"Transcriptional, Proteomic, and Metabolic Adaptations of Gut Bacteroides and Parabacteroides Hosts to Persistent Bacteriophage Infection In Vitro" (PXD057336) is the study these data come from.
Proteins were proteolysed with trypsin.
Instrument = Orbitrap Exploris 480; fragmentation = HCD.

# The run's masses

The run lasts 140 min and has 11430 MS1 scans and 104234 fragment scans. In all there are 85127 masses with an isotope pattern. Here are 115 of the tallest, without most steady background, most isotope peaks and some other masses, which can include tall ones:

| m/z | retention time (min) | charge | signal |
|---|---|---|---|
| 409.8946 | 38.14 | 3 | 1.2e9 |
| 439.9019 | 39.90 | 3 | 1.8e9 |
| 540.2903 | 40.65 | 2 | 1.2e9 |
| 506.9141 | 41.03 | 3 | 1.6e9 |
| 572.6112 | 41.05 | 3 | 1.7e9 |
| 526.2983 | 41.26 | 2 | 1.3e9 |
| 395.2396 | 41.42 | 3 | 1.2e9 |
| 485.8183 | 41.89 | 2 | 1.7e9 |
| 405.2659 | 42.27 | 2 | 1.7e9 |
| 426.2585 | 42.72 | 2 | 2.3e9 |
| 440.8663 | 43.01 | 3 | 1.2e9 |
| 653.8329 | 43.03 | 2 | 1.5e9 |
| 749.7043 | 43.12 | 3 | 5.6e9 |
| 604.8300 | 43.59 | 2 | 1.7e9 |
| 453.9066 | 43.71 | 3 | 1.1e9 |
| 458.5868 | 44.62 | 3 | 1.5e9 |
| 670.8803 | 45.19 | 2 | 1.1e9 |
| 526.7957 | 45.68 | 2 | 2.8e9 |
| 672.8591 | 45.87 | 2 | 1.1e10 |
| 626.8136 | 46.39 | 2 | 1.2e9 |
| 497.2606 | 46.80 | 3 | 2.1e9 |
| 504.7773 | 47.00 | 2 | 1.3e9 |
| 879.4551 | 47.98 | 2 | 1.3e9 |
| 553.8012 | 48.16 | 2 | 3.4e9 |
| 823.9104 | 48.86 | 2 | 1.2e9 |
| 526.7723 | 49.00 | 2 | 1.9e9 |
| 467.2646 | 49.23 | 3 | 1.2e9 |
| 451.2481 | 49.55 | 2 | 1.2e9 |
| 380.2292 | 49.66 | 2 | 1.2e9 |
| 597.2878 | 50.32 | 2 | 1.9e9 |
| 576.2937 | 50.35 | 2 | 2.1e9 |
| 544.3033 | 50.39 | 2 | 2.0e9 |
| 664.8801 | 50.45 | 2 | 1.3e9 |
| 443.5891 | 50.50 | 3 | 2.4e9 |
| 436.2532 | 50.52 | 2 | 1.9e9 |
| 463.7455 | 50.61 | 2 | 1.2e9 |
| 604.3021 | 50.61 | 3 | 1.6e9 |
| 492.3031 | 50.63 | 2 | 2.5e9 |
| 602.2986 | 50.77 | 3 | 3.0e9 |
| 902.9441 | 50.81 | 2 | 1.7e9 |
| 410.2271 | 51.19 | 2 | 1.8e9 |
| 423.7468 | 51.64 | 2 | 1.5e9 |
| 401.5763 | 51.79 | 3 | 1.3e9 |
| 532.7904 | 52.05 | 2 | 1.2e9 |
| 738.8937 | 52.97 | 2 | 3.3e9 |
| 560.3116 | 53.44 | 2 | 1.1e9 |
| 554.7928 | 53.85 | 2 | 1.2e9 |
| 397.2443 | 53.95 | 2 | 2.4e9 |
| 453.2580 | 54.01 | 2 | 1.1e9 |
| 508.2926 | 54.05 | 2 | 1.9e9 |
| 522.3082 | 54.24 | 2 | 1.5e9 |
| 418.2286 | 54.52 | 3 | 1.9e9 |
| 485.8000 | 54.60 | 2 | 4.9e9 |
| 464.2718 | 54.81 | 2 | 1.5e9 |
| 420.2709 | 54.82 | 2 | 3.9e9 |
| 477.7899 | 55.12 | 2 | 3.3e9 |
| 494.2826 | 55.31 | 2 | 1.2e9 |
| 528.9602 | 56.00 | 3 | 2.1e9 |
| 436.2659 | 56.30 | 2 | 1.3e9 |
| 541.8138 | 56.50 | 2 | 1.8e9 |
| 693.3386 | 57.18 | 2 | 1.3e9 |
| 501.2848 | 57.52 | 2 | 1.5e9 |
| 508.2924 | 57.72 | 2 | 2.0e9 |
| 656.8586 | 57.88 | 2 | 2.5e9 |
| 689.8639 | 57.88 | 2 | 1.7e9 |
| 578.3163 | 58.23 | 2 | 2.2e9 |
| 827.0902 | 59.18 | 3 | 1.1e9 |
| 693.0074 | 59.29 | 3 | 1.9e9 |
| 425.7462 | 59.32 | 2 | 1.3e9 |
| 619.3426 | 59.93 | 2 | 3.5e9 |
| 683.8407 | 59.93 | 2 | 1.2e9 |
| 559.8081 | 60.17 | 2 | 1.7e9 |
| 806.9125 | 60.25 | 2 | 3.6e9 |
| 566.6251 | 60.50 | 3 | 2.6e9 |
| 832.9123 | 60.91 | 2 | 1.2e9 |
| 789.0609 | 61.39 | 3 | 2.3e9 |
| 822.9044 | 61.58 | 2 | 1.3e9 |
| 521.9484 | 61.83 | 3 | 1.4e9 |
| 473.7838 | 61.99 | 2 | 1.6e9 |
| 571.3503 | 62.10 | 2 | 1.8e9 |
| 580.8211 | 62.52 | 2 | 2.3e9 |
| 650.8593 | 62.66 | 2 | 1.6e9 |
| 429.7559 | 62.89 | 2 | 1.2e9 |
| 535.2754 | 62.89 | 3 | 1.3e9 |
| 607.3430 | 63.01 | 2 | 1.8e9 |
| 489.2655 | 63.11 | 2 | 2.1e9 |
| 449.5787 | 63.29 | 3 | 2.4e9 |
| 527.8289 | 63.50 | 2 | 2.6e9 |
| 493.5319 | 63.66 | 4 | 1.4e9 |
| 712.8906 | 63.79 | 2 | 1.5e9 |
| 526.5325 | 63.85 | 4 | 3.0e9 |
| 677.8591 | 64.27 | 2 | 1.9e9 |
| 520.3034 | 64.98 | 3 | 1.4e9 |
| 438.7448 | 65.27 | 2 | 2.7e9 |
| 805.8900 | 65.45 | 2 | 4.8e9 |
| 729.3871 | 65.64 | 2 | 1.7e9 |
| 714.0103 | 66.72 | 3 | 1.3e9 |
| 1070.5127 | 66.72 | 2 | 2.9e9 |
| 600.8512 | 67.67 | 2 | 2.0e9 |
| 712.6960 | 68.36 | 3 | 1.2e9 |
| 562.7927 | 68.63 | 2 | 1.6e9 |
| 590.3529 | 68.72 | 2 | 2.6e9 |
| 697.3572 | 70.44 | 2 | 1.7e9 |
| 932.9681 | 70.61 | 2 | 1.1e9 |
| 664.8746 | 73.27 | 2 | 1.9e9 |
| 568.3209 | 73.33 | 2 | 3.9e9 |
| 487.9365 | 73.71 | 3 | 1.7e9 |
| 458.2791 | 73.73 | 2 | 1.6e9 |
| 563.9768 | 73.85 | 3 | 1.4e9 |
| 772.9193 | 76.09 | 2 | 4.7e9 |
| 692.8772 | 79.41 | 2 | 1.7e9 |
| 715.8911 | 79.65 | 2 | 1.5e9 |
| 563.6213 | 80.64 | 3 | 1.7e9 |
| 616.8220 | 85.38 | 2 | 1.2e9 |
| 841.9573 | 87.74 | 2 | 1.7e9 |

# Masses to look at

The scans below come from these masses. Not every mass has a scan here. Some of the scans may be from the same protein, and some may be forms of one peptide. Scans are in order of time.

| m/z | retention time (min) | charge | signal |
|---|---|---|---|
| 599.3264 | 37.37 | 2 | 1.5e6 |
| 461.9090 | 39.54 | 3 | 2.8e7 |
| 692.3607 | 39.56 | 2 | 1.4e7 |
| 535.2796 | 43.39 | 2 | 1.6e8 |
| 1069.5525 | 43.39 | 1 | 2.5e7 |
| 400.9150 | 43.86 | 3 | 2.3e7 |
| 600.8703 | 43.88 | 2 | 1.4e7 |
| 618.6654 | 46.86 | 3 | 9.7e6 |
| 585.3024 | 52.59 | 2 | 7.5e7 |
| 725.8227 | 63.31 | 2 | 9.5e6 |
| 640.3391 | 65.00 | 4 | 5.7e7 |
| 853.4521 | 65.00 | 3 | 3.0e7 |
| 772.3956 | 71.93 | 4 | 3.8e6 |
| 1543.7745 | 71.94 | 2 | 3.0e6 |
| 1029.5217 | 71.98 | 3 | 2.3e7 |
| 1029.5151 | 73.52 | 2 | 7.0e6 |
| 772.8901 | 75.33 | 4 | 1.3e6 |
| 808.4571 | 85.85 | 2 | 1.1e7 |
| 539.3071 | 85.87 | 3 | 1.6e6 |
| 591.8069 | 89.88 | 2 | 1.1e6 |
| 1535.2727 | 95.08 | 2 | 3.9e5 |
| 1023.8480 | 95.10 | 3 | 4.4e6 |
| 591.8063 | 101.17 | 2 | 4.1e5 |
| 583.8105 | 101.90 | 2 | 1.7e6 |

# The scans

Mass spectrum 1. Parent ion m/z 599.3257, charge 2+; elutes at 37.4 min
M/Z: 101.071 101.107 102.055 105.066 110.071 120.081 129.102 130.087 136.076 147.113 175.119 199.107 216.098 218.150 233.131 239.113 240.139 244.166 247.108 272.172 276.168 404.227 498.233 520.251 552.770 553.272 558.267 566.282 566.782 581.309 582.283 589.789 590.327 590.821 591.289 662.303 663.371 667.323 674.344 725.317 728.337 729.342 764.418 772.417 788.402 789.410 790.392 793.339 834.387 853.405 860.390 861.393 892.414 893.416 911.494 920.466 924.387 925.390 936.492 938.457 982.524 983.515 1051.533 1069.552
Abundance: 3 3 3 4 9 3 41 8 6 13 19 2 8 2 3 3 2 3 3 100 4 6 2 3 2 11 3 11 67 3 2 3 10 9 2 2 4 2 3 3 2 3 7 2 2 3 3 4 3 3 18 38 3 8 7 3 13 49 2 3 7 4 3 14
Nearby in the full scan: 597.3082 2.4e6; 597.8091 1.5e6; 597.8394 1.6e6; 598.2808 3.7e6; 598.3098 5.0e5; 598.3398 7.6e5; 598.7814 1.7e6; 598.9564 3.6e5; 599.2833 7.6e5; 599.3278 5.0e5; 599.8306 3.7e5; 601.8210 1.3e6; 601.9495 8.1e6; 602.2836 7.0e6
Peptide candidates:
  KSAFTGSASTIK: 0.99
Protein: TonB-dependent receptor (DWZ95_06000, A0A415NCL0, Bacteroides intestinalis)
Labelled peaks: {"y1-H2O": 129.102, "y11": 1069.552, "y1": 147.113, "parent-H2O++": 590.327, "parent-NH3++": 590.821, "y1-NH3": 130.087, "y10": 982.524, "y9": 911.494, "y8": 764.418, "y7": 663.371, "b11": 1051.533, "b10": 938.457, "immonium F": 120.081, "a1": 101.107, "b2-NH3": 199.107}

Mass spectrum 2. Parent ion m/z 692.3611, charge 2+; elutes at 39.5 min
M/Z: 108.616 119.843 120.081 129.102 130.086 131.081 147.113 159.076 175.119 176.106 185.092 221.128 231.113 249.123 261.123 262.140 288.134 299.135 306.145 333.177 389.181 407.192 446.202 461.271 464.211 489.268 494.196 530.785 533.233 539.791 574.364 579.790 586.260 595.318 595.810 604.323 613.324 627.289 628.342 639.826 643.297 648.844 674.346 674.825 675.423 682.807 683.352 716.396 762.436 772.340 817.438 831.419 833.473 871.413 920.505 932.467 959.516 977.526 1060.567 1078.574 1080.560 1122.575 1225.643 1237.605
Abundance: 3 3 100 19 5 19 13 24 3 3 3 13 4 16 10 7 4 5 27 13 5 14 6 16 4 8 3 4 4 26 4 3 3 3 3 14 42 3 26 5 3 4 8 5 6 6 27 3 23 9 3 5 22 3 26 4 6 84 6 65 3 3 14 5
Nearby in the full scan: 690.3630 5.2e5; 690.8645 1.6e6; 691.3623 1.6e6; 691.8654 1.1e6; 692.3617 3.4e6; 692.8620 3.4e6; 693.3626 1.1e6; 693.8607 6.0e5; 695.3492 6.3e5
Peptide candidates:
  SAFTGSASTIKADK: 0.99
Protein: TonB-dependent receptor (DWZ95_06000, A0A415NCL0, Bacteroides intestinalis)
Labelled peaks: {"immonium F": 120.081, "y10": 977.526, "y11": 1078.574, "y12++": 613.324, "parent-H2O++": 683.352, "b3": 306.145, "y11++": 539.791, "y9": 920.505, "b2": 159.076, "y7": 762.436, "y8": 833.473, "a2": 131.081, "y1-H2O": 129.102, "y4": 461.271, "int(FT)": 249.123, "y12": 1225.643, "y12-H2O++": 604.323, "b4": 407.192, "y3": 333.177, "y1": 147.113, "int(FT-CO)": 221.128, "y10++": 489.268, "y2": 262.140, "y11-H2O": 1060.567, "b5-H2O": 446.202, "y10-H2O": 959.516, "b13": 1237.605, "b4-H2O": 389.181, "y1-NH3": 130.086, "y13++": 648.844, "int(FT-H2O)": 231.113, "b3-H2O": 288.134, "y11-H2O++": 530.785, "b6-H2O": 533.233, "b5": 464.211, "b12": 1122.575}

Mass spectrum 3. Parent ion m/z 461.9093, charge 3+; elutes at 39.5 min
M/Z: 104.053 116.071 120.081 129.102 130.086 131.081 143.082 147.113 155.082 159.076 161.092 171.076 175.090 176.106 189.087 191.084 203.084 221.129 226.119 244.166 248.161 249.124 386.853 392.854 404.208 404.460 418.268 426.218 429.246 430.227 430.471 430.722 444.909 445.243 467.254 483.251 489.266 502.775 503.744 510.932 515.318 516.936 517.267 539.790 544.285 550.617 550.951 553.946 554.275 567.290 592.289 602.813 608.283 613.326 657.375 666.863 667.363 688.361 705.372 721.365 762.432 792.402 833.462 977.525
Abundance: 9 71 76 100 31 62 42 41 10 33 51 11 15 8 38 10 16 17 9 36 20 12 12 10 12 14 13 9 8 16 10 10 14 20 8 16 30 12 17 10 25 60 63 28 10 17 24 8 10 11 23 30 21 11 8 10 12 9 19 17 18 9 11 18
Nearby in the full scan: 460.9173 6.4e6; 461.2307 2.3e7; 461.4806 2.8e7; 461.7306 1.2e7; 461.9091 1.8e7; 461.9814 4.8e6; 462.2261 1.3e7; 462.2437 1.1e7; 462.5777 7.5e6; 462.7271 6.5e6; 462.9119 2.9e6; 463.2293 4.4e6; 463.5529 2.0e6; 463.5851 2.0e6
Same neutral mass as scan 2, in a different charge state and at about the same time. Shared peaks include that scan's b2, y1, y7, y10, y10++, y11++ and y12++.
Peptide candidates:
  SAFTGSASTIKADK: 0.90
Protein: TonB-dependent receptor (DWZ95_06000, A0A415NCL0, Bacteroides intestinalis)
Labelled peaks: {"y1-H2O": 129.102, "immonium F": 120.081, "b11-H2O++": 517.267, "a2": 131.081, "y1": 147.113, "b2": 159.076, "y1-NH3": 130.086, "y10++": 489.266, "y11++": 539.790, "y7": 762.432, "y10": 977.525, "y12++": 613.326}

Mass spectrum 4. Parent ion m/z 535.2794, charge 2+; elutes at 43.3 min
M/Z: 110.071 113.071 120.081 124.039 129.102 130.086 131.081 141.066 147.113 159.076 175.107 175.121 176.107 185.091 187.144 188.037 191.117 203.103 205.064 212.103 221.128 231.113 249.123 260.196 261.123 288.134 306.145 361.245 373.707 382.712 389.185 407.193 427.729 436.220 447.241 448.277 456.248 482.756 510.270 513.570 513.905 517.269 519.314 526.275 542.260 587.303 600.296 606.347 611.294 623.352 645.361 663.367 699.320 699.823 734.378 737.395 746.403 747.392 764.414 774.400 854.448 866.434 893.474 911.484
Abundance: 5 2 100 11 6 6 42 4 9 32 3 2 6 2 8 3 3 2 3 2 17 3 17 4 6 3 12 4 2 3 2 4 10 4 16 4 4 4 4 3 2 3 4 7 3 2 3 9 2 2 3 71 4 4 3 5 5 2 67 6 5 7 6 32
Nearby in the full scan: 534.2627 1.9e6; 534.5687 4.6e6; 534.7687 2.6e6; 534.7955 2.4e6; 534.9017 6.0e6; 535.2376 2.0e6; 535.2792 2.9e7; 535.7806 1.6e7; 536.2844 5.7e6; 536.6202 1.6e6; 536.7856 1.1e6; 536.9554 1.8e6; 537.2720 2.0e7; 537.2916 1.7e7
Compared with scan 1, the neutral mass is about 128.09 Da lighter. Shared peaks include that scan's y1, y7, y8 and y9.
Peptide candidates:
  SAFTGSASTIK: 0.99
Protein: TonB-dependent receptor (DWZ95_06000, A0A415NCL0, Bacteroides intestinalis)
Labelled peaks: {"immonium F": 120.081, "y7": 663.367, "y8": 764.414, "a2": 131.081, "y9": 911.484, "b2": 159.076, "int(FT-CO)": 221.128, "int(FT)": 249.123, "y9-H2O++": 447.241, "b3": 306.145, "y6": 606.347, "y1": 147.113, "parent-H2O++": 526.275, "y1-H2O": 129.102, "y1-NH3": 130.086, "y9-H2O": 893.474, "y8-H2O": 746.403, "y5": 519.314, "b2-H2O": 141.066, "b4": 407.193, "y9++": 456.248, "y4": 448.277, "y10-H2O++": 482.756, "y3": 361.245, "y2": 260.196, "b3-H2O": 288.134, "int(FT-H2O)": 231.113, "y7-H2O": 645.361, "y8++": 382.712, "y8-H2O++": 373.707, "y8-NH3": 747.392, "b4-H2O": 389.185}

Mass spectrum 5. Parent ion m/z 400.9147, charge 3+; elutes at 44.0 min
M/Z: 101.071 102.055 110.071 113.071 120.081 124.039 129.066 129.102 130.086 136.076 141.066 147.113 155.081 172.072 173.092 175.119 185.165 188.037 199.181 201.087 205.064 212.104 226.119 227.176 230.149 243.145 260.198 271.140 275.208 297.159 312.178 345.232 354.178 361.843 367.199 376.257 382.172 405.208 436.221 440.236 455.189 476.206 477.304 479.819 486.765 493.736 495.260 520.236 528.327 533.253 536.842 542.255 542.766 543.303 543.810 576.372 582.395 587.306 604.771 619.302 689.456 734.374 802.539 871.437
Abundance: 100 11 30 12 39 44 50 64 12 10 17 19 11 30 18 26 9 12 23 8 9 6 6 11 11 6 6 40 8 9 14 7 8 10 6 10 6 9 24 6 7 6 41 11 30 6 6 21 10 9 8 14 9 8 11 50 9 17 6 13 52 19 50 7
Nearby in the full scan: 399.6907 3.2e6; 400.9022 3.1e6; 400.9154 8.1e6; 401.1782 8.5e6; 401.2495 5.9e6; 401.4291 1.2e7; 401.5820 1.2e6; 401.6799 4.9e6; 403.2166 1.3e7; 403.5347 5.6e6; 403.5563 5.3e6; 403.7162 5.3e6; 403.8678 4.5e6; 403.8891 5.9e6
Peptide candidates:
  GANGVILVTTKK: 0.99
Protein: TonB-dependent receptor (DWZ95_06000, A0A415NCL0, Bacteroides intestinalis)
Labelled peaks: {"a2": 101.071, "y1-H2O": 129.102, "y6": 689.456, "y7": 802.539, "y5": 576.372, "b2": 129.066, "y4": 477.304, "int(NGV)": 271.140, "y1": 147.113, "y1-NH3": 130.086, "y9++": 479.819, "y4-H2O++": 230.149, "y10-NH3++": 528.327, "y3": 376.257, "y2": 275.208, "y10++": 536.842, "y6++": 345.232, "b5-NH3": 382.172, "b6-NH3": 495.260}
Likely also present: GM[+15.9949]AENPDHFFQHR/4 at m/z 401.18, with y1 175.119, b2 205.064, y2 312.178, y3 440.236, y4 587.306, y5 734.374, y6 871.437

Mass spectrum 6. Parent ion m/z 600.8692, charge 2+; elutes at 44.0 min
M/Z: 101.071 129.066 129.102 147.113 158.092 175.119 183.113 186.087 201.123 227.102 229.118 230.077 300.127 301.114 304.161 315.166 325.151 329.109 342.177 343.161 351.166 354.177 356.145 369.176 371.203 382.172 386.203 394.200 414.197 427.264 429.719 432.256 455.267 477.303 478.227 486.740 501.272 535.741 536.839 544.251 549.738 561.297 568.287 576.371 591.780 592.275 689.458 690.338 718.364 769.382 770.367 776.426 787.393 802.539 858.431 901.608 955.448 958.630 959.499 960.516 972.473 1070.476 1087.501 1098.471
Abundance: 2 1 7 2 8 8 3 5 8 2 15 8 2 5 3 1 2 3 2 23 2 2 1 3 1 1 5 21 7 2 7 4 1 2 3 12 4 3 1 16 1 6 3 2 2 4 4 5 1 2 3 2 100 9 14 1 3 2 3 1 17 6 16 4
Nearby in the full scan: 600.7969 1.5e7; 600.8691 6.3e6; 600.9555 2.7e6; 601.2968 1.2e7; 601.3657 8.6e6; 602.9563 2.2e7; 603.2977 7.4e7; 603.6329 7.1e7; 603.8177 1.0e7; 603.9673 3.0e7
Same neutral mass as scan 5, in a different charge state and at about the same time. Shared peaks include scan 5's b2, y1, y4, y5, y6, y7 and y10++.
Peptide candidates:
  GANGVILVTTKK: 0.90
Protein: TonB-dependent receptor (DWZ95_06000, A0A415NCL0, Bacteroides intestinalis)
Labelled peaks: {"y7": 802.539, "y1-H2O": 129.102, "y6": 689.458, "y9": 958.630, "y4": 477.303, "a2": 101.071, "b4": 300.127, "y1": 147.113, "y5": 576.371, "b2": 129.066, "y10++": 536.839, "b5-NH3": 382.172, "y8": 901.608}

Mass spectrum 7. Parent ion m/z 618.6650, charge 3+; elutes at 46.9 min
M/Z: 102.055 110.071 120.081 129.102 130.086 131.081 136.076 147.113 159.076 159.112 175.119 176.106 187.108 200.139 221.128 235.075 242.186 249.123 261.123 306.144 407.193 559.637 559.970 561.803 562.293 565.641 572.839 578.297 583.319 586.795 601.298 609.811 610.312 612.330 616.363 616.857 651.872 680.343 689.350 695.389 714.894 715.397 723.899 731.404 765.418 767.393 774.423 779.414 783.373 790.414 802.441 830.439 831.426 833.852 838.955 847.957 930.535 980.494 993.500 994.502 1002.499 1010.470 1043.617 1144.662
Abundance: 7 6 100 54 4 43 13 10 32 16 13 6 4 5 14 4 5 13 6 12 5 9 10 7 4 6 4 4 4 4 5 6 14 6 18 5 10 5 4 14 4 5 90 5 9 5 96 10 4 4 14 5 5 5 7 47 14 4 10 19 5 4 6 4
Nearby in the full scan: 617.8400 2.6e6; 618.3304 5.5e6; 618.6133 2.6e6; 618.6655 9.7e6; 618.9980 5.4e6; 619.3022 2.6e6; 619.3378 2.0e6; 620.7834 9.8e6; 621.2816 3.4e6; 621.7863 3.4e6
Peptide candidates:
  SAFTGSASTIKADKLAER isolated at M+1: 0.99
Protein: TonB-dependent receptor (DWZ95_06000, A0A415NCL0, Bacteroides intestinalis)
Labelled peaks: {"immonium F": 120.081, "y15++": 774.423, "y14++": 723.899, "y16++": 847.957, "a2": 131.081, "b2": 159.076, "int(FT-CO)": 221.128, "y8": 930.535, "y13++": 695.389, "y7": 802.441, "y1": 175.119, "int(FT)": 249.123, "b3": 306.144, "y12++": 651.872, "y15-H2O++": 765.418, "immonium E": 102.055, "y16-H2O++": 838.955, "y16+++": 565.641, "parent-H2O+++": 612.330, "y9": 1043.617, "int(KA)": 200.139, "y6": 731.404, "b17-NH3++": 831.426, "y14-H2O++ isotope": 715.397, "int(IK)": 242.186, "b4": 407.193, "y14-H2O++": 714.894, "y10": 1144.662, "y10++": 572.839}

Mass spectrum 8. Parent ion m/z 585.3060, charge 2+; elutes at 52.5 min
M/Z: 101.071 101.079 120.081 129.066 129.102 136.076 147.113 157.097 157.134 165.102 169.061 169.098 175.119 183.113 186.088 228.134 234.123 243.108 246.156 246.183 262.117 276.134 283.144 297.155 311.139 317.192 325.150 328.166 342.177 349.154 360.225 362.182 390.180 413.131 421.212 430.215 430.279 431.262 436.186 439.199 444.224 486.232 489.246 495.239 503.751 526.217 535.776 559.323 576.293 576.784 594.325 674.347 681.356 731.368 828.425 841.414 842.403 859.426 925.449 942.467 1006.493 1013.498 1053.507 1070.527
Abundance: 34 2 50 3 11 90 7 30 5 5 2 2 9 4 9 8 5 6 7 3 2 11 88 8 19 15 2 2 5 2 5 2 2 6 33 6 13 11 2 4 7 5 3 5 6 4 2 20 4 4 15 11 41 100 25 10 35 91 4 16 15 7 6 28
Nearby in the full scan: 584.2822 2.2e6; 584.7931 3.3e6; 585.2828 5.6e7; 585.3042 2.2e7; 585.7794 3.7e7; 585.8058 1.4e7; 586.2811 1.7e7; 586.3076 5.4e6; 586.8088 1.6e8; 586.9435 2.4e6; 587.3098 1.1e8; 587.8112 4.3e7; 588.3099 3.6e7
Peptide candidates:
  VGANFSYANVK: 0.90
Protein: TonB-dependent receptor (DWZ95_06000, A0A415NCL0, Bacteroides intestinalis)
Labelled peaks: {"immonium Y": 136.076, "immonium F": 120.081, "y6": 681.356, "b2": 157.097, "y10": 1070.527, "y7": 828.425, "y8": 942.467, "y5": 594.325, "y4": 431.262, "a2": 129.102, "b3": 228.134, "y9": 1013.498, "y1": 147.113, "int(GAN)": 243.108, "y10-NH3": 1053.507, "b4": 342.177, "y3": 360.225, "parent-H2O++": 576.293, "parent-NH3++": 576.784, "y8-NH3": 925.449, "b5": 489.246, "y2": 246.183, "int(NFS)": 349.154, "int(SYAN)": 436.186, "b4-NH3": 325.150, "int(GANF)": 390.180}
Likely also present: YFQGDELAAR/2 at m/z 585.28, with y1 175.119, y2 246.156, b2 311.139, y3 317.192, y4 430.279, b3 439.199, y5 559.323, y6 674.347, y7 731.368, y8 859.426, y9 1006.493

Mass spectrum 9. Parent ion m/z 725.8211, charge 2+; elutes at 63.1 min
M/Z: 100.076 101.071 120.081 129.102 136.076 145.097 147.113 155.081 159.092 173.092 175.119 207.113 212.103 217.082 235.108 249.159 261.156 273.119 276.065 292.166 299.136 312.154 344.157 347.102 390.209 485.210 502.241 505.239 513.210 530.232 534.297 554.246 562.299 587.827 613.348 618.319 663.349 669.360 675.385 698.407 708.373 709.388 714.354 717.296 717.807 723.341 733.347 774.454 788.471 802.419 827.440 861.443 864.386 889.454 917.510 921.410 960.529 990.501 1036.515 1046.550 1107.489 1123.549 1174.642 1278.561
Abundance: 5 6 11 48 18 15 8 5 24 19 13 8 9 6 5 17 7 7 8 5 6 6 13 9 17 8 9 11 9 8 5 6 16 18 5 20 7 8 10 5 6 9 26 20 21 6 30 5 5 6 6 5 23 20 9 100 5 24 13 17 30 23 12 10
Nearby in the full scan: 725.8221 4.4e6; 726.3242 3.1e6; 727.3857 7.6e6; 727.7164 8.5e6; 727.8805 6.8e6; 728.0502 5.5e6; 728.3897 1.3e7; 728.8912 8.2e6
Peptide candidates:
  ATGNWGMDLDNTR: 0.99
Protein: TonB-dependent receptor (DWZ95_06000, A0A415NCL0, Bacteroides intestinalis)
Labelled peaks: {"y8": 921.410, "y6": 733.347, "y9": 1107.489, "immonium W": 159.092, "y7": 864.386, "y5": 618.319, "b2": 173.092, "y3": 390.209, "a2": 145.097, "y1": 175.119, "b4": 344.157, "y4": 505.239, "y11": 1278.561, "a5": 502.241, "b5-NH3": 513.210, "b3-H2O": 212.103, "b5": 530.232, "int(TGN)": 273.119, "y9++": 554.246, "b2-H2O": 155.081}

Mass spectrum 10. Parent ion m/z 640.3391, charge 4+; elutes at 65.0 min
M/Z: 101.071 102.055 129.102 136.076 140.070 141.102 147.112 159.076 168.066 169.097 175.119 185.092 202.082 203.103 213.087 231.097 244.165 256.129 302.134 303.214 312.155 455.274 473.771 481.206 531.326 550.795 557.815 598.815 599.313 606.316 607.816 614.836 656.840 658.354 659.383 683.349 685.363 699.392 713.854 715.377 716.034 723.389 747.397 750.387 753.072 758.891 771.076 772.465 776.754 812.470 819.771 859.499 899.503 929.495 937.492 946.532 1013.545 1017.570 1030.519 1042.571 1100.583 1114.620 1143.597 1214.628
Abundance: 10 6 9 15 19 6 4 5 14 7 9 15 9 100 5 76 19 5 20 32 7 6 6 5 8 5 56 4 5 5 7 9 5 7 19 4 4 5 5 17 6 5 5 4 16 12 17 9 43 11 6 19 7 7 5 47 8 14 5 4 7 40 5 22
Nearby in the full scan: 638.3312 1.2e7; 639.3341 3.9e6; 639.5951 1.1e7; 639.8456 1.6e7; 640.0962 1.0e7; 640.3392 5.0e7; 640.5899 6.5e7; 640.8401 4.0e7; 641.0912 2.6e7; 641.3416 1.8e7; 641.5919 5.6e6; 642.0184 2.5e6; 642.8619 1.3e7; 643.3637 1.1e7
Peptide candidates:
  TEALNRPFLSNSNPASSLQLDKR: 0.99
Protein: TonB-dependent receptor (DWZ95_06000, A0A415NCL0, Bacteroides intestinalis)
Labelled peaks: {"a2": 203.103, "b2": 231.097, "y10++": 557.815, "y8": 946.532, "y21+++": 776.754, "y10": 1114.620, "y2": 303.214, "b3": 302.134, "y7": 859.499, "y5": 659.383, "y13++": 715.377, "y20+++": 753.072, "y9": 1017.570, "y14++": 758.891, "immonium Q": 101.071, "y1": 175.119, "y6": 772.465, "int(SN)": 202.082, "y11++": 614.836, "y4": 531.326, "int(PA)": 169.097, "y12++": 658.354, "int(PA-CO)": 141.102, "y8++": 473.771, "immonium E": 102.055, "int(ALNR)": 455.274, "y22+++": 819.771, "y11-NH3++": 606.316, "b2-H2O": 213.087, "y17++": 937.492, "int(PAS)": 256.129, "b13-H2O++": 713.854, "b12-H2O++": 656.840, "int(AS)": 159.076, "b6": 685.363, "b9": 1042.571}

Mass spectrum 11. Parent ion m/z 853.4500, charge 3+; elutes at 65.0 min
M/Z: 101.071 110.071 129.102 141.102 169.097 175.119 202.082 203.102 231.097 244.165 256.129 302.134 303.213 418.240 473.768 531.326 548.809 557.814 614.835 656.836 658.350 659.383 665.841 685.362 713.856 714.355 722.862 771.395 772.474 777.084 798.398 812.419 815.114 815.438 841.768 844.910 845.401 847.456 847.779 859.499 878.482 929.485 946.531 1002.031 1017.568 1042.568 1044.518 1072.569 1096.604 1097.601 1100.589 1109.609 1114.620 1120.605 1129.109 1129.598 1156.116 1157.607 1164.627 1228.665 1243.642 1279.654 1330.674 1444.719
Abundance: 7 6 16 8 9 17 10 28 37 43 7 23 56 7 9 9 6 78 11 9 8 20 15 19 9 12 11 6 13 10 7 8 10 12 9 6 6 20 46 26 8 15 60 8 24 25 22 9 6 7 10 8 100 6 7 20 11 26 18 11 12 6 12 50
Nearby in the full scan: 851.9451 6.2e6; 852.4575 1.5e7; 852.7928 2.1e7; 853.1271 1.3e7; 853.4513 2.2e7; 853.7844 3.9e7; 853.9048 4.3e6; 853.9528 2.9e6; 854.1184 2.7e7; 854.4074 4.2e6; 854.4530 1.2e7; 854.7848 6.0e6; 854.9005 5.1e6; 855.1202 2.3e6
The same neutral mass as scan 10, at another charge and at about the same time. The peaks in common include scan 10's y7, y8, y8++, y9, y10, y10++, y11++ and y12++.
Peptide candidates:
  TEALNRPFLSNSNPASSLQLDKR: 0.99
Protein: TonB-dependent receptor (DWZ95_06000, A0A415NCL0, Bacteroides intestinalis)
Labelled peaks: {"y10": 1114.620, "y10++": 557.814, "y8": 946.531, "y2": 303.213, "b13": 1444.719, "parent-NH3+++": 847.779, "b2": 231.097, "a2": 203.102, "y7": 859.499, "b9": 1042.568, "y9": 1017.568, "b3": 302.134, "b10": 1129.598, "y5": 659.383, "b6": 685.362, "y21++": 1164.627, "y1": 175.119, "b12++": 665.841, "b8": 929.485, "y6": 772.474, "b12": 1330.674, "b11": 1243.642, "b13-NH3++": 714.355, "y15++": 815.438, "y21-NH3++": 1156.116, "b13++": 722.862, "y11++": 614.835, "y11": 1228.665, "int(SN)": 202.082, "int(PA)": 169.097, "y8++": 473.768, "y19++": 1072.569, "y4": 531.326, "b12-H2O++": 656.836, "b13-H2O++": 713.856, "int(PA-CO)": 141.102, "y12++": 658.350, "b15-NH3++": 798.398, "y10-NH3": 1097.601, "y20++": 1129.109, "immonium Q": 101.071, "int(PAS)": 256.129, "y3": 418.240, "b14++": 771.395, "y10-H2O++": 548.809, "y10-H2O": 1096.604}

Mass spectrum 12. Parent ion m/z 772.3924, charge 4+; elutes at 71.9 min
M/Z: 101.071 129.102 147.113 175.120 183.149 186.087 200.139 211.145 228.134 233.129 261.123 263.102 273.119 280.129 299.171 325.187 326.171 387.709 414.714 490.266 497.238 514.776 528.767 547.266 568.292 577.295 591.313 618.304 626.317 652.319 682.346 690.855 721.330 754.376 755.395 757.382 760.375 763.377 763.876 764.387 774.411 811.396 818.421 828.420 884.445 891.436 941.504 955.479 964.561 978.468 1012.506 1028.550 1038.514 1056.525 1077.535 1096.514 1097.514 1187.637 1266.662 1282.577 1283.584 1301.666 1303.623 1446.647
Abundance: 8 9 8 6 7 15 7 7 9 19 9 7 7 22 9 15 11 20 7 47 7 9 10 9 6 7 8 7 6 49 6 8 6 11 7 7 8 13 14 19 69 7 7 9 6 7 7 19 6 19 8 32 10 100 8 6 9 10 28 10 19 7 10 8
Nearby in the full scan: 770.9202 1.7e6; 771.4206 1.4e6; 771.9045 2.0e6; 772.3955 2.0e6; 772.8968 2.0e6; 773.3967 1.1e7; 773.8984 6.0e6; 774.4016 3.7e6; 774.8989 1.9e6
Peptide candidates:
  QVSNITNALSGQVAGVQTTSGNGQPGTGSTVR: 0.60
  none of these: 0.40
Protein: TonB-dependent receptor (DWZ95_06000, A0A415NCL0, Bacteroides intestinalis), if the peptide is right
Labelled peaks: {"y8": 774.411, "y8++": 387.709, "b2": 228.134, "b8": 828.420, "int(NAL)": 299.171, "a1": 101.071, "b7": 757.382, "b9": 941.504, "b8-NH3": 811.396, "a2": 200.139, "int(SGQ)": 273.119, "y1": 175.120, "b6-NH3": 626.317}

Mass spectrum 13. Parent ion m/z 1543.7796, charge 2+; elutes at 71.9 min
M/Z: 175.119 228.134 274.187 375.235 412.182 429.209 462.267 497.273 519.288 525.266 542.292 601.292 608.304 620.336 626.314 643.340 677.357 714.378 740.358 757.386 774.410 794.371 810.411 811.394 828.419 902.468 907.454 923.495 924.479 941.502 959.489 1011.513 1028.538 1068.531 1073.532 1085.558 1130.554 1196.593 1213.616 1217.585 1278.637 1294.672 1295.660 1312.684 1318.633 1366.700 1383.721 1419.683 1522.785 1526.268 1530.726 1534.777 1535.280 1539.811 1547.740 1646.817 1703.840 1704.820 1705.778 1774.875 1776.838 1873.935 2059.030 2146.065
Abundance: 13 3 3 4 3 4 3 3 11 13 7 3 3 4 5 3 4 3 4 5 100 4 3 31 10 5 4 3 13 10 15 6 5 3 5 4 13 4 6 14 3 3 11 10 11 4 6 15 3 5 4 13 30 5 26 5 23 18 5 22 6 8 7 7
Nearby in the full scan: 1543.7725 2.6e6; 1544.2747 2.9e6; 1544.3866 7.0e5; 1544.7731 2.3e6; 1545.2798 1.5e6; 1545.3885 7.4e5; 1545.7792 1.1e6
Peptide candidates:
  QVSNITNALSGQVAGVQTTSGNGQPGTGSTVR: 0.99
Protein: TonB-dependent receptor (DWZ95_06000, A0A415NCL0, Bacteroides intestinalis)
Labelled peaks: {"y8": 774.410, "b8-NH3": 811.394, "parent-H2O++ isotope": 1535.280, "y16": 1547.740, "y18": 1703.840, "y19": 1774.875, "y15": 1419.683, "y10": 959.489, "y13": 1217.585, "b9-NH3": 924.479, "parent-H2O++": 1534.777, "b5-NH3": 525.266, "y12": 1130.554, "y1": 175.119, "y5": 519.288, "y14": 1318.633, "b13-NH3": 1295.660, "b9": 941.502, "b8": 828.419, "b13": 1312.684, "y20": 1873.935, "b5": 542.292, "y22": 2059.030, "b14": 1383.721, "b10-NH3": 1011.513, "b12": 1213.616, "b6-NH3": 626.314, "b7": 757.386, "b10": 1028.538, "b16": 1539.811, "y11": 1073.532, "y9": 902.468, "y17": 1646.817, "y16-NH3": 1530.726, "b11": 1085.558, "b14-NH3": 1366.700, "b4": 429.209, "y7": 677.357, "b12-NH3": 1196.593, "y6": 620.336, "y3": 375.235, "b7-NH3": 740.358, "b6": 643.340, "y4": 462.267, "b8-H2O": 810.411, "b2": 228.134, "b16-NH3": 1522.785, "b4-NH3": 412.182, "b9-H2O": 923.495, "b13-H2O": 1294.672, "b11-NH3": 1068.531, "y2": 274.187}

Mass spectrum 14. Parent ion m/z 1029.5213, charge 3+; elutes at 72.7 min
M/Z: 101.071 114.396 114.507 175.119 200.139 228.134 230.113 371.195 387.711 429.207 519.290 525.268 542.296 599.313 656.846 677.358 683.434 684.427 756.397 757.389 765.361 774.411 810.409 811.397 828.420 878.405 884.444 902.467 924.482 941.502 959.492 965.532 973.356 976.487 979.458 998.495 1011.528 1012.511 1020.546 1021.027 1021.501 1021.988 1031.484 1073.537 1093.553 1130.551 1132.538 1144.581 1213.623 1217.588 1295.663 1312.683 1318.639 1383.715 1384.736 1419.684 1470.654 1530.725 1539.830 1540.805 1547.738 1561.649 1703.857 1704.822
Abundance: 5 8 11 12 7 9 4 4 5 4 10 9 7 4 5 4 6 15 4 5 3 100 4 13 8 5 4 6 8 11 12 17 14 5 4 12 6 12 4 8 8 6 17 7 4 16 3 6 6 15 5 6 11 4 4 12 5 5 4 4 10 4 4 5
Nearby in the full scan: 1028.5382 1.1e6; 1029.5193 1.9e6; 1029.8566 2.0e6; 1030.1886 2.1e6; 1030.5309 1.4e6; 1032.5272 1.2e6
The same neutral mass as scan 13, at another charge. Recurring here: that scan's y10, y11, y12, y13, y14, y15, y16 and y18.
Peptide candidates:
  QVSNITNALSGQVAGVQTTSGNGQPGTGSTVR: 0.99
Protein: TonB-dependent receptor (DWZ95_06000, A0A415NCL0, Bacteroides intestinalis)
Labelled peaks: {"y8": 774.411, "y12": 1130.551, "y13": 1217.588, "b8-NH3": 811.397, "y10": 959.492, "y1": 175.119, "y15": 1419.684, "b9": 941.502, "y14": 1318.639, "y16": 1547.738, "y5": 519.290, "b2": 228.134, "b5-NH3": 525.268, "y22-NH3++": 1021.501, "b8": 828.420, "b9-NH3": 924.482, "y11": 1073.537, "a2": 200.139, "b5": 542.296, "b13": 1312.683, "b12": 1213.623, "y9": 902.467, "b10-NH3": 1011.528, "a1": 101.071, "y8++": 387.711, "y16-NH3": 1530.725, "b7": 757.389, "b13-NH3": 1295.663, "y18": 1703.857, "int(QT)": 230.113, "b16": 1539.830, "b8-H2O": 810.409, "y9-H2O": 884.444, "y7": 677.358, "y8-H2O": 756.397, "b4": 429.207, "b14": 1383.715, "y16-H2O++": 765.361}

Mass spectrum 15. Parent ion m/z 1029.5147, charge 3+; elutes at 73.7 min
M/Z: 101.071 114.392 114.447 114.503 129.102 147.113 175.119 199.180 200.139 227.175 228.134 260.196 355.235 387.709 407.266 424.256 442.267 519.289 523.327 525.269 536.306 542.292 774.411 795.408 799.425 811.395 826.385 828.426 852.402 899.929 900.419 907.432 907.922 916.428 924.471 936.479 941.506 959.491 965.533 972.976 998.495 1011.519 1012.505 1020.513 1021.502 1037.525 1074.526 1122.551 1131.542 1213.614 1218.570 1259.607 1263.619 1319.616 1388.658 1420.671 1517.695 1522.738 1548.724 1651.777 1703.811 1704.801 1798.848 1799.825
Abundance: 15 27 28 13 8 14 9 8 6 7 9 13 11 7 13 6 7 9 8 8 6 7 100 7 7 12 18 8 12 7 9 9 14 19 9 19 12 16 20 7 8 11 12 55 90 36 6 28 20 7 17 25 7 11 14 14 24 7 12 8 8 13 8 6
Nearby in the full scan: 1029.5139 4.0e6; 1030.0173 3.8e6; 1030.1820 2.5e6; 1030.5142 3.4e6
The same precursor as scan 14. Recurring here: that scan's b8, b9, b12, y1, y5, y8, y8++ and y10.
Peptide candidates:
  QVSNITNALSGQVAGVQTTSGNGQPGTGSTVR: 0.90
Protein: TonB-dependent receptor (DWZ95_06000, A0A415NCL0, Bacteroides intestinalis)
Labelled peaks: {"y8": 774.411, "y22-NH3++": 1021.502, "y10": 959.491, "a1": 101.071, "b8-NH3": 811.395, "b9": 941.506, "b10-NH3": 1011.519, "y1": 175.119, "y5": 519.289, "b9-NH3": 924.471, "b2": 228.134, "b8": 828.426, "b5-NH3": 525.269, "b5": 542.292, "b12": 1213.614, "y8++": 387.709, "a2": 200.139}
Likely also present: LLQSVEEHTPEMQEFIK/2 at m/z 1029.51, with y1 147.113, b2 227.175, y2 260.196, b3 355.235, y3 407.266, b4 442.267, y4 536.306, y6 795.408, b7 799.425, b8 936.479, b9 1037.525, y9 1122.551, y10 1259.607, b11 1263.619, y11 1388.658, y12 1517.695

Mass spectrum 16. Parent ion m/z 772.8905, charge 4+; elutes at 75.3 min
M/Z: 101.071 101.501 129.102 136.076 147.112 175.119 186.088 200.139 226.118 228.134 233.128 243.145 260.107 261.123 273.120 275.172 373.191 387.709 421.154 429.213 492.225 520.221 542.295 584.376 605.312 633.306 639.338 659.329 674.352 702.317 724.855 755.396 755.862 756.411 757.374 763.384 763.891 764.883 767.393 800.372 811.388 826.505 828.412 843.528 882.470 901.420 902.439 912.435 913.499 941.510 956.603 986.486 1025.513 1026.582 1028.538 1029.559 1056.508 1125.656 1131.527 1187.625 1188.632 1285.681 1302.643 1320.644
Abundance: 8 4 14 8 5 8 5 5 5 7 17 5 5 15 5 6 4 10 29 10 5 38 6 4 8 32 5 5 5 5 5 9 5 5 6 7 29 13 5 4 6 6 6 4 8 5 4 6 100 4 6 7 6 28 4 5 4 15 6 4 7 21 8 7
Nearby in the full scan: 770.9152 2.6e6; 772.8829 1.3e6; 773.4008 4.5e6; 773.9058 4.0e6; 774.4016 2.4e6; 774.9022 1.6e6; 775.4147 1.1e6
Peptide candidates:
  QVSNITNALSGQVAGVQTTSGN[+0.9840]GQPGTGSTVR isolated at M+1: 0.75
  QVSNITNALSGQVAGVQTTSGNGQPGTGSTVR isolated at M+2: 0.05
  none of these: 0.20
Protein: TonB-dependent receptor (DWZ95_06000, A0A415NCL0, Bacteroides intestinalis), if the peptide is right
Labelled peaks (top candidate): {"y8++": 387.709, "b4": 429.213, "y1": 175.119, "a1": 101.071, "b2": 228.134, "b8-NH3": 811.388, "b8": 828.412, "b5": 542.295, "y12": 1131.527, "b7": 757.374, "a2": 200.139, "y8-H2O": 756.411, "y15-NH3++": 702.317, "b9": 941.510, "b10": 1028.538, "y11-H2O": 1056.508}

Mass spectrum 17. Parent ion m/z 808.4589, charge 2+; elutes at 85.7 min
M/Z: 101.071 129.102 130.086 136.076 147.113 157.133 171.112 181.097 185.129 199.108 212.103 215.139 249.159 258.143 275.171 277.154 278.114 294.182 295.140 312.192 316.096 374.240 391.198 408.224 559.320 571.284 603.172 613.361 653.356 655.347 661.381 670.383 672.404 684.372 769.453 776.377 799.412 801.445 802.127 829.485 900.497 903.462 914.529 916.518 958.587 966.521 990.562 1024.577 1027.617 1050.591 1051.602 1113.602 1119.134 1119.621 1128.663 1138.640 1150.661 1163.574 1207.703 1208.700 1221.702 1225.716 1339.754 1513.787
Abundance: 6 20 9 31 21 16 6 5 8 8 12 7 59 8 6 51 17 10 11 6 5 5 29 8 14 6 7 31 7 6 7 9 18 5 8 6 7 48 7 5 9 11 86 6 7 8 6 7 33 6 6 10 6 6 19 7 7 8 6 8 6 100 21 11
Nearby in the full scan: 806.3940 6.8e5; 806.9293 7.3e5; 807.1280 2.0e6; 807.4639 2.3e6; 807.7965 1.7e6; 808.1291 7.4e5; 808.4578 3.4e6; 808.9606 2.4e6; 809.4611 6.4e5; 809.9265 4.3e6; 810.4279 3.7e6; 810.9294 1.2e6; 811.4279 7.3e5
Peptide candidates:
  LYNPTIIEINNAIK: 0.99
Protein: TonB-dependent receptor (DWZ95_06000, A0A415NCL0, Bacteroides intestinalis)
Labelled peaks: {"y11": 1225.716, "y8": 914.529, "a2": 249.159, "b2": 277.154, "y7": 801.445, "y9": 1027.617, "y11++": 613.361, "immonium Y": 136.076, "b3": 391.198, "y12": 1339.754, "y1": 147.113, "y1-H2O": 129.102, "y10": 1128.663, "y6": 672.404, "int(YN)": 278.114, "int(AI-CO)": 157.133, "y5": 559.320, "int(NP)": 212.103, "int(PTI-H2O)": 294.182, "y12++": 670.383, "y1-NH3": 130.086, "int(PT)": 199.108, "int(AI)": 185.129, "y11-H2O isotope": 1208.700, "y12-H2O++": 661.381, "int(TI)": 215.139, "int(PTI)": 312.192, "b5-H2O": 571.284, "int(PT-CO)": 171.112, "y11-H2O": 1207.703, "int(PT-H2O)": 181.097, "b6-H2O": 684.372}

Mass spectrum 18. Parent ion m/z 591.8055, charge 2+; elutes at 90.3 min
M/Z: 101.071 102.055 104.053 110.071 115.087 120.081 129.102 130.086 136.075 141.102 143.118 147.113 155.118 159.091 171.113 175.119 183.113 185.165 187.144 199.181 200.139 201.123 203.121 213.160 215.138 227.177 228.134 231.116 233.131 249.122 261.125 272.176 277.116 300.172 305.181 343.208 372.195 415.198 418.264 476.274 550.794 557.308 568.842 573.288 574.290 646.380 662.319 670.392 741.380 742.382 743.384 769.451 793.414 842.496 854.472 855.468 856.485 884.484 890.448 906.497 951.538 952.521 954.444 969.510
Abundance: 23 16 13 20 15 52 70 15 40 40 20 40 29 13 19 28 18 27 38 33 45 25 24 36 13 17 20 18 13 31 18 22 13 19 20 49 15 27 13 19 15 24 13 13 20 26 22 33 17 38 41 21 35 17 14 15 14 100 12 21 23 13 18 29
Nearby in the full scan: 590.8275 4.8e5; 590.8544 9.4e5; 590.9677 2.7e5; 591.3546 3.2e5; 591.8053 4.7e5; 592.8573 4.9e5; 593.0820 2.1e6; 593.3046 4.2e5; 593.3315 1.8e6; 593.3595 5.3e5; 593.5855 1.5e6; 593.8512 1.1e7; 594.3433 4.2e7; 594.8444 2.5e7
Peptide candidates:
  EFLM[+15.9949]DILSAK: 0.99
Protein: TonB-dependent receptor (DWZ95_06000, A0A415NCL0, Bacteroides intestinalis)
Labelled peaks: {"y1-H2O": 129.102, "immonium F": 120.081, "y2-H2O": 200.139, "y1": 147.113, "y7": 793.414, "a2": 249.122, "y6": 646.380, "y2-NH3": 201.123, "y8": 906.497, "y3": 305.181, "y8-CH4SO": 842.496, "a1": 102.055, "y1-NH3": 130.086, "b3-H2O": 372.195, "immonium M": 104.053, "y4": 418.264, "b2": 277.116}
Likely also present: LWDVLVDPAR/2 at m/z 592.33, with y1 175.119, b2 300.172, y3 343.208, b3 415.198, y5 557.308, y6 670.392, y7 769.451, y8 884.484

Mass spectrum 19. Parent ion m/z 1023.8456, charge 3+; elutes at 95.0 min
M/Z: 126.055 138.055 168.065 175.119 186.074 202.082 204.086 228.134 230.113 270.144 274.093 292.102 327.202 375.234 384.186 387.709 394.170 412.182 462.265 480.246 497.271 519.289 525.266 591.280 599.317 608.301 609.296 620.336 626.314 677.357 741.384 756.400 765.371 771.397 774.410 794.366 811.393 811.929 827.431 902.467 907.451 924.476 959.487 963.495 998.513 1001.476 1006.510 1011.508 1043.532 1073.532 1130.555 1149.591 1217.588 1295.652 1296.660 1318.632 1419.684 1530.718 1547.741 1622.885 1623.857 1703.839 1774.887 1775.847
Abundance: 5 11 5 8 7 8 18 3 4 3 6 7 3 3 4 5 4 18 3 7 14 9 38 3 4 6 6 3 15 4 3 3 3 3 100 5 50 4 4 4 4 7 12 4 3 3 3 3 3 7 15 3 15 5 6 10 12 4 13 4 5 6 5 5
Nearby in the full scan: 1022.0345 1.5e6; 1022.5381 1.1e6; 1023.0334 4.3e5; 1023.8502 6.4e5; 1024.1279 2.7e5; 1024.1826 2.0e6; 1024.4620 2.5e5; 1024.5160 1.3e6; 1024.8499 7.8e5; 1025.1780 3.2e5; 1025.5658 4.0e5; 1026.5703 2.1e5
Against scan 15, this peptide measures about 17.01 Da lighter. The peaks in common include that scan's y1, y5, y8, y8++ and y10.
Peptide candidates:
  [-17.0265]-QVSNITNALSGQVAGVQTTSGNGQPGTGSTVR: 0.99
Protein: TonB-dependent receptor (DWZ95_06000, A0A415NCL0, Bacteroides intestinalis)
Labelled peaks: {"y8": 774.410, "b8": 811.393, "b5": 525.266, "b4": 412.182, "b6": 626.314, "y12": 1130.555, "y13": 1217.588, "a5": 497.271, "y16": 1547.741, "y10": 959.487, "y15": 1419.684, "y14": 1318.632, "y5": 519.289, "y1": 175.119, "int(SN)": 202.082, "b9": 924.476, "y11": 1073.532, "y10++": 480.246, "y18": 1703.839, "b6-H2O": 608.301, "y13++": 609.296, "b13 isotope": 1296.660, "b13": 1295.652, "y8++": 387.709, "b8-NH3": 794.366, "b4-H2O": 394.170, "int(QT)": 230.113, "b9-NH3": 907.451, "y16-NH3": 1530.718, "y7": 677.357, "y9": 902.467, "a4": 384.186, "int(NI)": 228.134, "y8-H2O": 756.400, "a3": 270.144, "y16-H2O++": 765.371, "b10": 1011.508, "y3": 375.234, "y4": 462.265, "y6": 620.336, "int(VAGV)": 327.202}

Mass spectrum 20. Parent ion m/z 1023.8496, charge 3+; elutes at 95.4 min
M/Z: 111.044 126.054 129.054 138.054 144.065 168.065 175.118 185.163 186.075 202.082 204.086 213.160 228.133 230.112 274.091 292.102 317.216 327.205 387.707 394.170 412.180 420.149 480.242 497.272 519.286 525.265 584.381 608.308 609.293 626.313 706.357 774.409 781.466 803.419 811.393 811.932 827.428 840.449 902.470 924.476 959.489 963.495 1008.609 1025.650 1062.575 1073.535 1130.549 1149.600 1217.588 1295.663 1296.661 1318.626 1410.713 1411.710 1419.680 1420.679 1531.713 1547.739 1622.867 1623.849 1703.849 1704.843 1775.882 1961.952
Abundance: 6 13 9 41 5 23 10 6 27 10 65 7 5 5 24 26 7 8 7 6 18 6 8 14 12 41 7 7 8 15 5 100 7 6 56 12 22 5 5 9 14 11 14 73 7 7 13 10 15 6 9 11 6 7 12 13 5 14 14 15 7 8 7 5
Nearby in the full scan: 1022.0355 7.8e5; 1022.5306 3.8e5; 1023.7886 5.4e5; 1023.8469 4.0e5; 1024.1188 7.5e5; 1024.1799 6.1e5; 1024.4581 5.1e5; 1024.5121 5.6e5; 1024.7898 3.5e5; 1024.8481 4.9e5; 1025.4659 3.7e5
Same precursor as scan 19 and at about the same time. Recurring here: scan 19's y11, y12, y13, y13++, y14, y15, y16 and y18.
Peptide candidates:
  [-17.0265]-QVSNITNALSGQVAGVQTTSGNGQPGTGSTVR: 0.99
Protein: TonB-dependent receptor (DWZ95_06000, A0A415NCL0, Bacteroides intestinalis)
Labelled peaks: {"y8": 774.409, "b8": 811.393, "b5": 525.265, "b4": 412.180, "y13": 1217.588, "b6": 626.313, "a5": 497.272, "y10": 959.489, "y16": 1547.739, "y15 isotope": 1420.679, "y12": 1130.549, "y15": 1419.680, "y5": 519.286, "y14": 1318.626, "int(SN)": 202.082, "y1": 175.118, "b9": 924.476, "y10++": 480.242, "y13++": 609.293, "y18 isotope": 1704.843, "int(VAGV)": 327.205, "y8++": 387.707, "b6-H2O": 608.308, "y11": 1073.535, "y18": 1703.849, "b4-H2O": 394.170, "b13": 1295.663, "y9": 902.470, "int(QT)": 230.112, "int(NI)": 228.133}

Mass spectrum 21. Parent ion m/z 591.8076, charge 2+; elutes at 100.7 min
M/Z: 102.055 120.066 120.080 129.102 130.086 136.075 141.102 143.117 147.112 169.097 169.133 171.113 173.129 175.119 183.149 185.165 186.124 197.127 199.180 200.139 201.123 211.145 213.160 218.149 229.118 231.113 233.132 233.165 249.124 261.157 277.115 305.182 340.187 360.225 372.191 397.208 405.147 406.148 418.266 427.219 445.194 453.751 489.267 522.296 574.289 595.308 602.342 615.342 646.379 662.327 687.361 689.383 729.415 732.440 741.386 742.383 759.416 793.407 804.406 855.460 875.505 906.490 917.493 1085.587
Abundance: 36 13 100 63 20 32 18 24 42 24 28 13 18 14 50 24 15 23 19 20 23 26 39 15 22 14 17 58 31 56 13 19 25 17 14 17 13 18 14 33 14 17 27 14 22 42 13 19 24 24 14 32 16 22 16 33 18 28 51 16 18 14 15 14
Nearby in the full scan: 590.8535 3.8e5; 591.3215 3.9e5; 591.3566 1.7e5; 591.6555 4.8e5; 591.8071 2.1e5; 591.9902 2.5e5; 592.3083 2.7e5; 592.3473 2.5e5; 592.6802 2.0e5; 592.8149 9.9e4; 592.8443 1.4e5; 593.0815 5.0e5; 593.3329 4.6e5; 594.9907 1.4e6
Same precursor as scan 18, but 10 min later. The peaks in common include that scan's b2, y1, y3, y4, y6, y7 and y8.
Peptide candidates:
  EFLM[+15.9949]DILSAK: 0.99
Protein: TonB-dependent receptor (DWZ95_06000, A0A415NCL0, Bacteroides intestinalis)
Labelled peaks: {"immonium F": 120.080, "y1-H2O": 129.102, "y1": 147.112, "a1": 102.055, "a2": 249.124, "y7": 793.407, "y6": 646.379, "y2-NH3": 201.123, "y2-H2O": 200.139, "y1-NH3": 130.086, "y3": 305.182, "y7++": 397.208, "y8++": 453.751, "y7-CH4SO": 729.415, "y2": 218.149, "y4": 418.266, "b3-H2O": 372.191, "y8": 906.490, "b2": 277.115}
Likely also present: IFPIESPAIDSIEVNK/3 at m/z 591.32, with b2 261.157, y3 360.225, y4 489.267, y6 689.383, y7 804.406, b8 855.460, y8 917.493, y10 1085.587

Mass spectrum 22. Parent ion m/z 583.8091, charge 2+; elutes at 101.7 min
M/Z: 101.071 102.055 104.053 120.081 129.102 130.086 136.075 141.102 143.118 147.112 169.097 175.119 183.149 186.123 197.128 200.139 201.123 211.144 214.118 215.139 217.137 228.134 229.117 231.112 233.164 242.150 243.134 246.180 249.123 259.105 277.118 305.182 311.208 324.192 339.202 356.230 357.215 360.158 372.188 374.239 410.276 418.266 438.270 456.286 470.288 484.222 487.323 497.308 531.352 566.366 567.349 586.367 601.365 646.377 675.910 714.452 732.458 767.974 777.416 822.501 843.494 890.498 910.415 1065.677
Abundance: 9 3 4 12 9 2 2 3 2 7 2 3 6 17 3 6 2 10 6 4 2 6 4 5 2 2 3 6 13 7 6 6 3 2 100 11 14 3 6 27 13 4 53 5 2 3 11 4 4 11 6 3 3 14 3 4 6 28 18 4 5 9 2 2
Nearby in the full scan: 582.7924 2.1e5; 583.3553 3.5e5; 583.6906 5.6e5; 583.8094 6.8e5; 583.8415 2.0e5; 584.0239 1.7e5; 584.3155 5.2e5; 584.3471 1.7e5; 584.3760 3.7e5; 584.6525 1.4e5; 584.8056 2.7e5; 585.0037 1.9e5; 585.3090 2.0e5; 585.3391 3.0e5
Compared with scan 18, the neutral mass is about 15.99 Da lighter. Recurring here: scan 18's b2, y1, y3, y4 and y6. Moved by the same mass: that scan's y7 to 777.416, y8 to 890.498.
Peptide candidates:
  EFLMDILSAK: 0.99
Protein: TonB-dependent receptor (DWZ95_06000, A0A415NCL0, Bacteroides intestinalis)
Labelled peaks: {"y7": 777.416, "y6": 646.377, "a2": 249.123, "immonium F": 120.081, "y8": 890.498, "y1-H2O": 129.102, "y1": 147.112, "b2-H2O": 259.105, "y3": 305.182, "b2": 277.118, "b3-H2O": 372.188, "y2-H2O": 200.139, "y4": 418.266, "immonium M": 104.053, "y5": 531.352, "int(LMD)": 360.158, "a1": 102.055, "y2-NH3": 201.123, "y1-NH3": 130.086}

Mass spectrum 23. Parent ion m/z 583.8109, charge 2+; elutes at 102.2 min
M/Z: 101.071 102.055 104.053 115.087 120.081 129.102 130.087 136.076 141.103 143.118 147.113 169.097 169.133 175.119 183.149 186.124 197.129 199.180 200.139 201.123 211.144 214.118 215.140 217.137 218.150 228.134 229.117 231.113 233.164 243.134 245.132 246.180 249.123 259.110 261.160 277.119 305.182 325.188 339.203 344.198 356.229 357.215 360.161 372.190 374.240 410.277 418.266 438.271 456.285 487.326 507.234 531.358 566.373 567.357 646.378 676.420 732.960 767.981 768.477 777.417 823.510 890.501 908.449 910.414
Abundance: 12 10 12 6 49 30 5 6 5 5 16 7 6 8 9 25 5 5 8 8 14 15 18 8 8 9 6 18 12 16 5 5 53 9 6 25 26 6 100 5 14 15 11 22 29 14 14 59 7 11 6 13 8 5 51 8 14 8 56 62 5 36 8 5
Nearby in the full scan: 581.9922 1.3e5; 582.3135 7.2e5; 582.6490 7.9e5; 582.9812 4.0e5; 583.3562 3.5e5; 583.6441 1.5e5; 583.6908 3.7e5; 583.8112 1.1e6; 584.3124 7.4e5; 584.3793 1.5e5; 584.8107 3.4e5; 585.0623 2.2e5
The same precursor as scan 22 and at about the same time. Recurring here: that scan's b2, y1, y3, y4, y6, y7 and y8.
Peptide candidates:
  EFLMDILSAK: 0.99
Protein: TonB-dependent receptor (DWZ95_06000, A0A415NCL0, Bacteroides intestinalis)
Labelled peaks: {"y7": 777.417, "a2": 249.123, "y6": 646.378, "immonium F": 120.081, "y8": 890.501, "y1-H2O": 129.102, "y3": 305.182, "b2": 277.119, "b3-H2O": 372.190, "y1": 147.113, "y4": 418.266, "immonium M": 104.053, "int(LMD)": 360.161, "a1": 102.055, "b2-H2O": 259.110, "y2": 218.150, "y2-H2O": 200.139, "y2-NH3": 201.123, "y1-NH3": 130.087}

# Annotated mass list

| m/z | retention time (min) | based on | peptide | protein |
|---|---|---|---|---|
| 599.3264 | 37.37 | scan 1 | KSAFTGSASTIK | TonB-dependent receptor (A0A415NCL0) |
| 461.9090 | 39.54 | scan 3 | SAFTGSASTIKADK | TonB-dependent receptor (A0A415NCL0) |
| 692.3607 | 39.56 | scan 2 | SAFTGSASTIKADK | TonB-dependent receptor (A0A415NCL0) |
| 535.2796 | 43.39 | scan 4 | SAFTGSASTIK | TonB-dependent receptor (A0A415NCL0) |
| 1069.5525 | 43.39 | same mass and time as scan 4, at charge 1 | SAFTGSASTIK | TonB-dependent receptor (A0A415NCL0) |
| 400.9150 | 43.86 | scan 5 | GANGVILVTTKK | TonB-dependent receptor (A0A415NCL0) |
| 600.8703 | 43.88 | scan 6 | GANGVILVTTKK | TonB-dependent receptor (A0A415NCL0) |
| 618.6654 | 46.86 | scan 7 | SAFTGSASTIKADKLAER isolated at M+1 | TonB-dependent receptor (A0A415NCL0) |
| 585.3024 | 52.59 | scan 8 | VGANFSYANVK | TonB-dependent receptor (A0A415NCL0) |
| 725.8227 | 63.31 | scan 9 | ATGNWGMDLDNTR | TonB-dependent receptor (A0A415NCL0) |
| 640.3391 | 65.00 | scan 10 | TEALNRPFLSNSNPASSLQLDKR | TonB-dependent receptor (A0A415NCL0) |
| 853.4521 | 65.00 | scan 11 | TEALNRPFLSNSNPASSLQLDKR | TonB-dependent receptor (A0A415NCL0) |
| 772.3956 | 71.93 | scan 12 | QVSNITNALSGQVAGVQTTSGNGQPGTGSTVR (uncertain) | TonB-dependent receptor (A0A415NCL0), if the peptide is right |
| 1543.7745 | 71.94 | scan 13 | QVSNITNALSGQVAGVQTTSGNGQPGTGSTVR | TonB-dependent receptor (A0A415NCL0) |
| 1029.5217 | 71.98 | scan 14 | QVSNITNALSGQVAGVQTTSGNGQPGTGSTVR | TonB-dependent receptor (A0A415NCL0) |
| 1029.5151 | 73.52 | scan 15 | QVSNITNALSGQVAGVQTTSGNGQPGTGSTVR | TonB-dependent receptor (A0A415NCL0) |
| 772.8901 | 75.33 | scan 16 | QVSNITNALSGQVAGVQTTSGN[+0.9840]GQPGTGSTVR isolated at M+1 (uncertain) | TonB-dependent receptor (A0A415NCL0), if the peptide is right |
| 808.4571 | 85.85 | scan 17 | LYNPTIIEINNAIK | TonB-dependent receptor (A0A415NCL0) |
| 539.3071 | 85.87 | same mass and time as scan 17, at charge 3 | LYNPTIIEINNAIK | TonB-dependent receptor (A0A415NCL0) |
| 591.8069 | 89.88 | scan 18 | EFLM[+15.9949]DILSAK | TonB-dependent receptor (A0A415NCL0) |
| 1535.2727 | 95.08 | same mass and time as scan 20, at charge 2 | [-17.0265]-QVSNITNALSGQVAGVQTTSGNGQPGTGSTVR | TonB-dependent receptor (A0A415NCL0) |
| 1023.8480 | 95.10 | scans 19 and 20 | [-17.0265]-QVSNITNALSGQVAGVQTTSGNGQPGTGSTVR | TonB-dependent receptor (A0A415NCL0) |
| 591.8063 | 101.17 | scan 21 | EFLM[+15.9949]DILSAK | TonB-dependent receptor (A0A415NCL0) |
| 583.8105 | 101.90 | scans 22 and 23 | EFLMDILSAK | TonB-dependent receptor (A0A415NCL0) |

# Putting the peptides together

- Scans 1, 2, 3, 4, 5, 6, 7, 8, 9, 10, 11, 13, 14, 15, 17, 18, 19, 20, 21, 22 and 23: 11 peptides of TonB-dependent receptor (DWZ95_06000, A0A415NCL0, Bacteroides intestinalis). These scans cover residues 110-160, 213-224, 408-418, 481-513, 526-538 and 609-622 of its 1069 residues. Scans 12 and 16 may belong here too.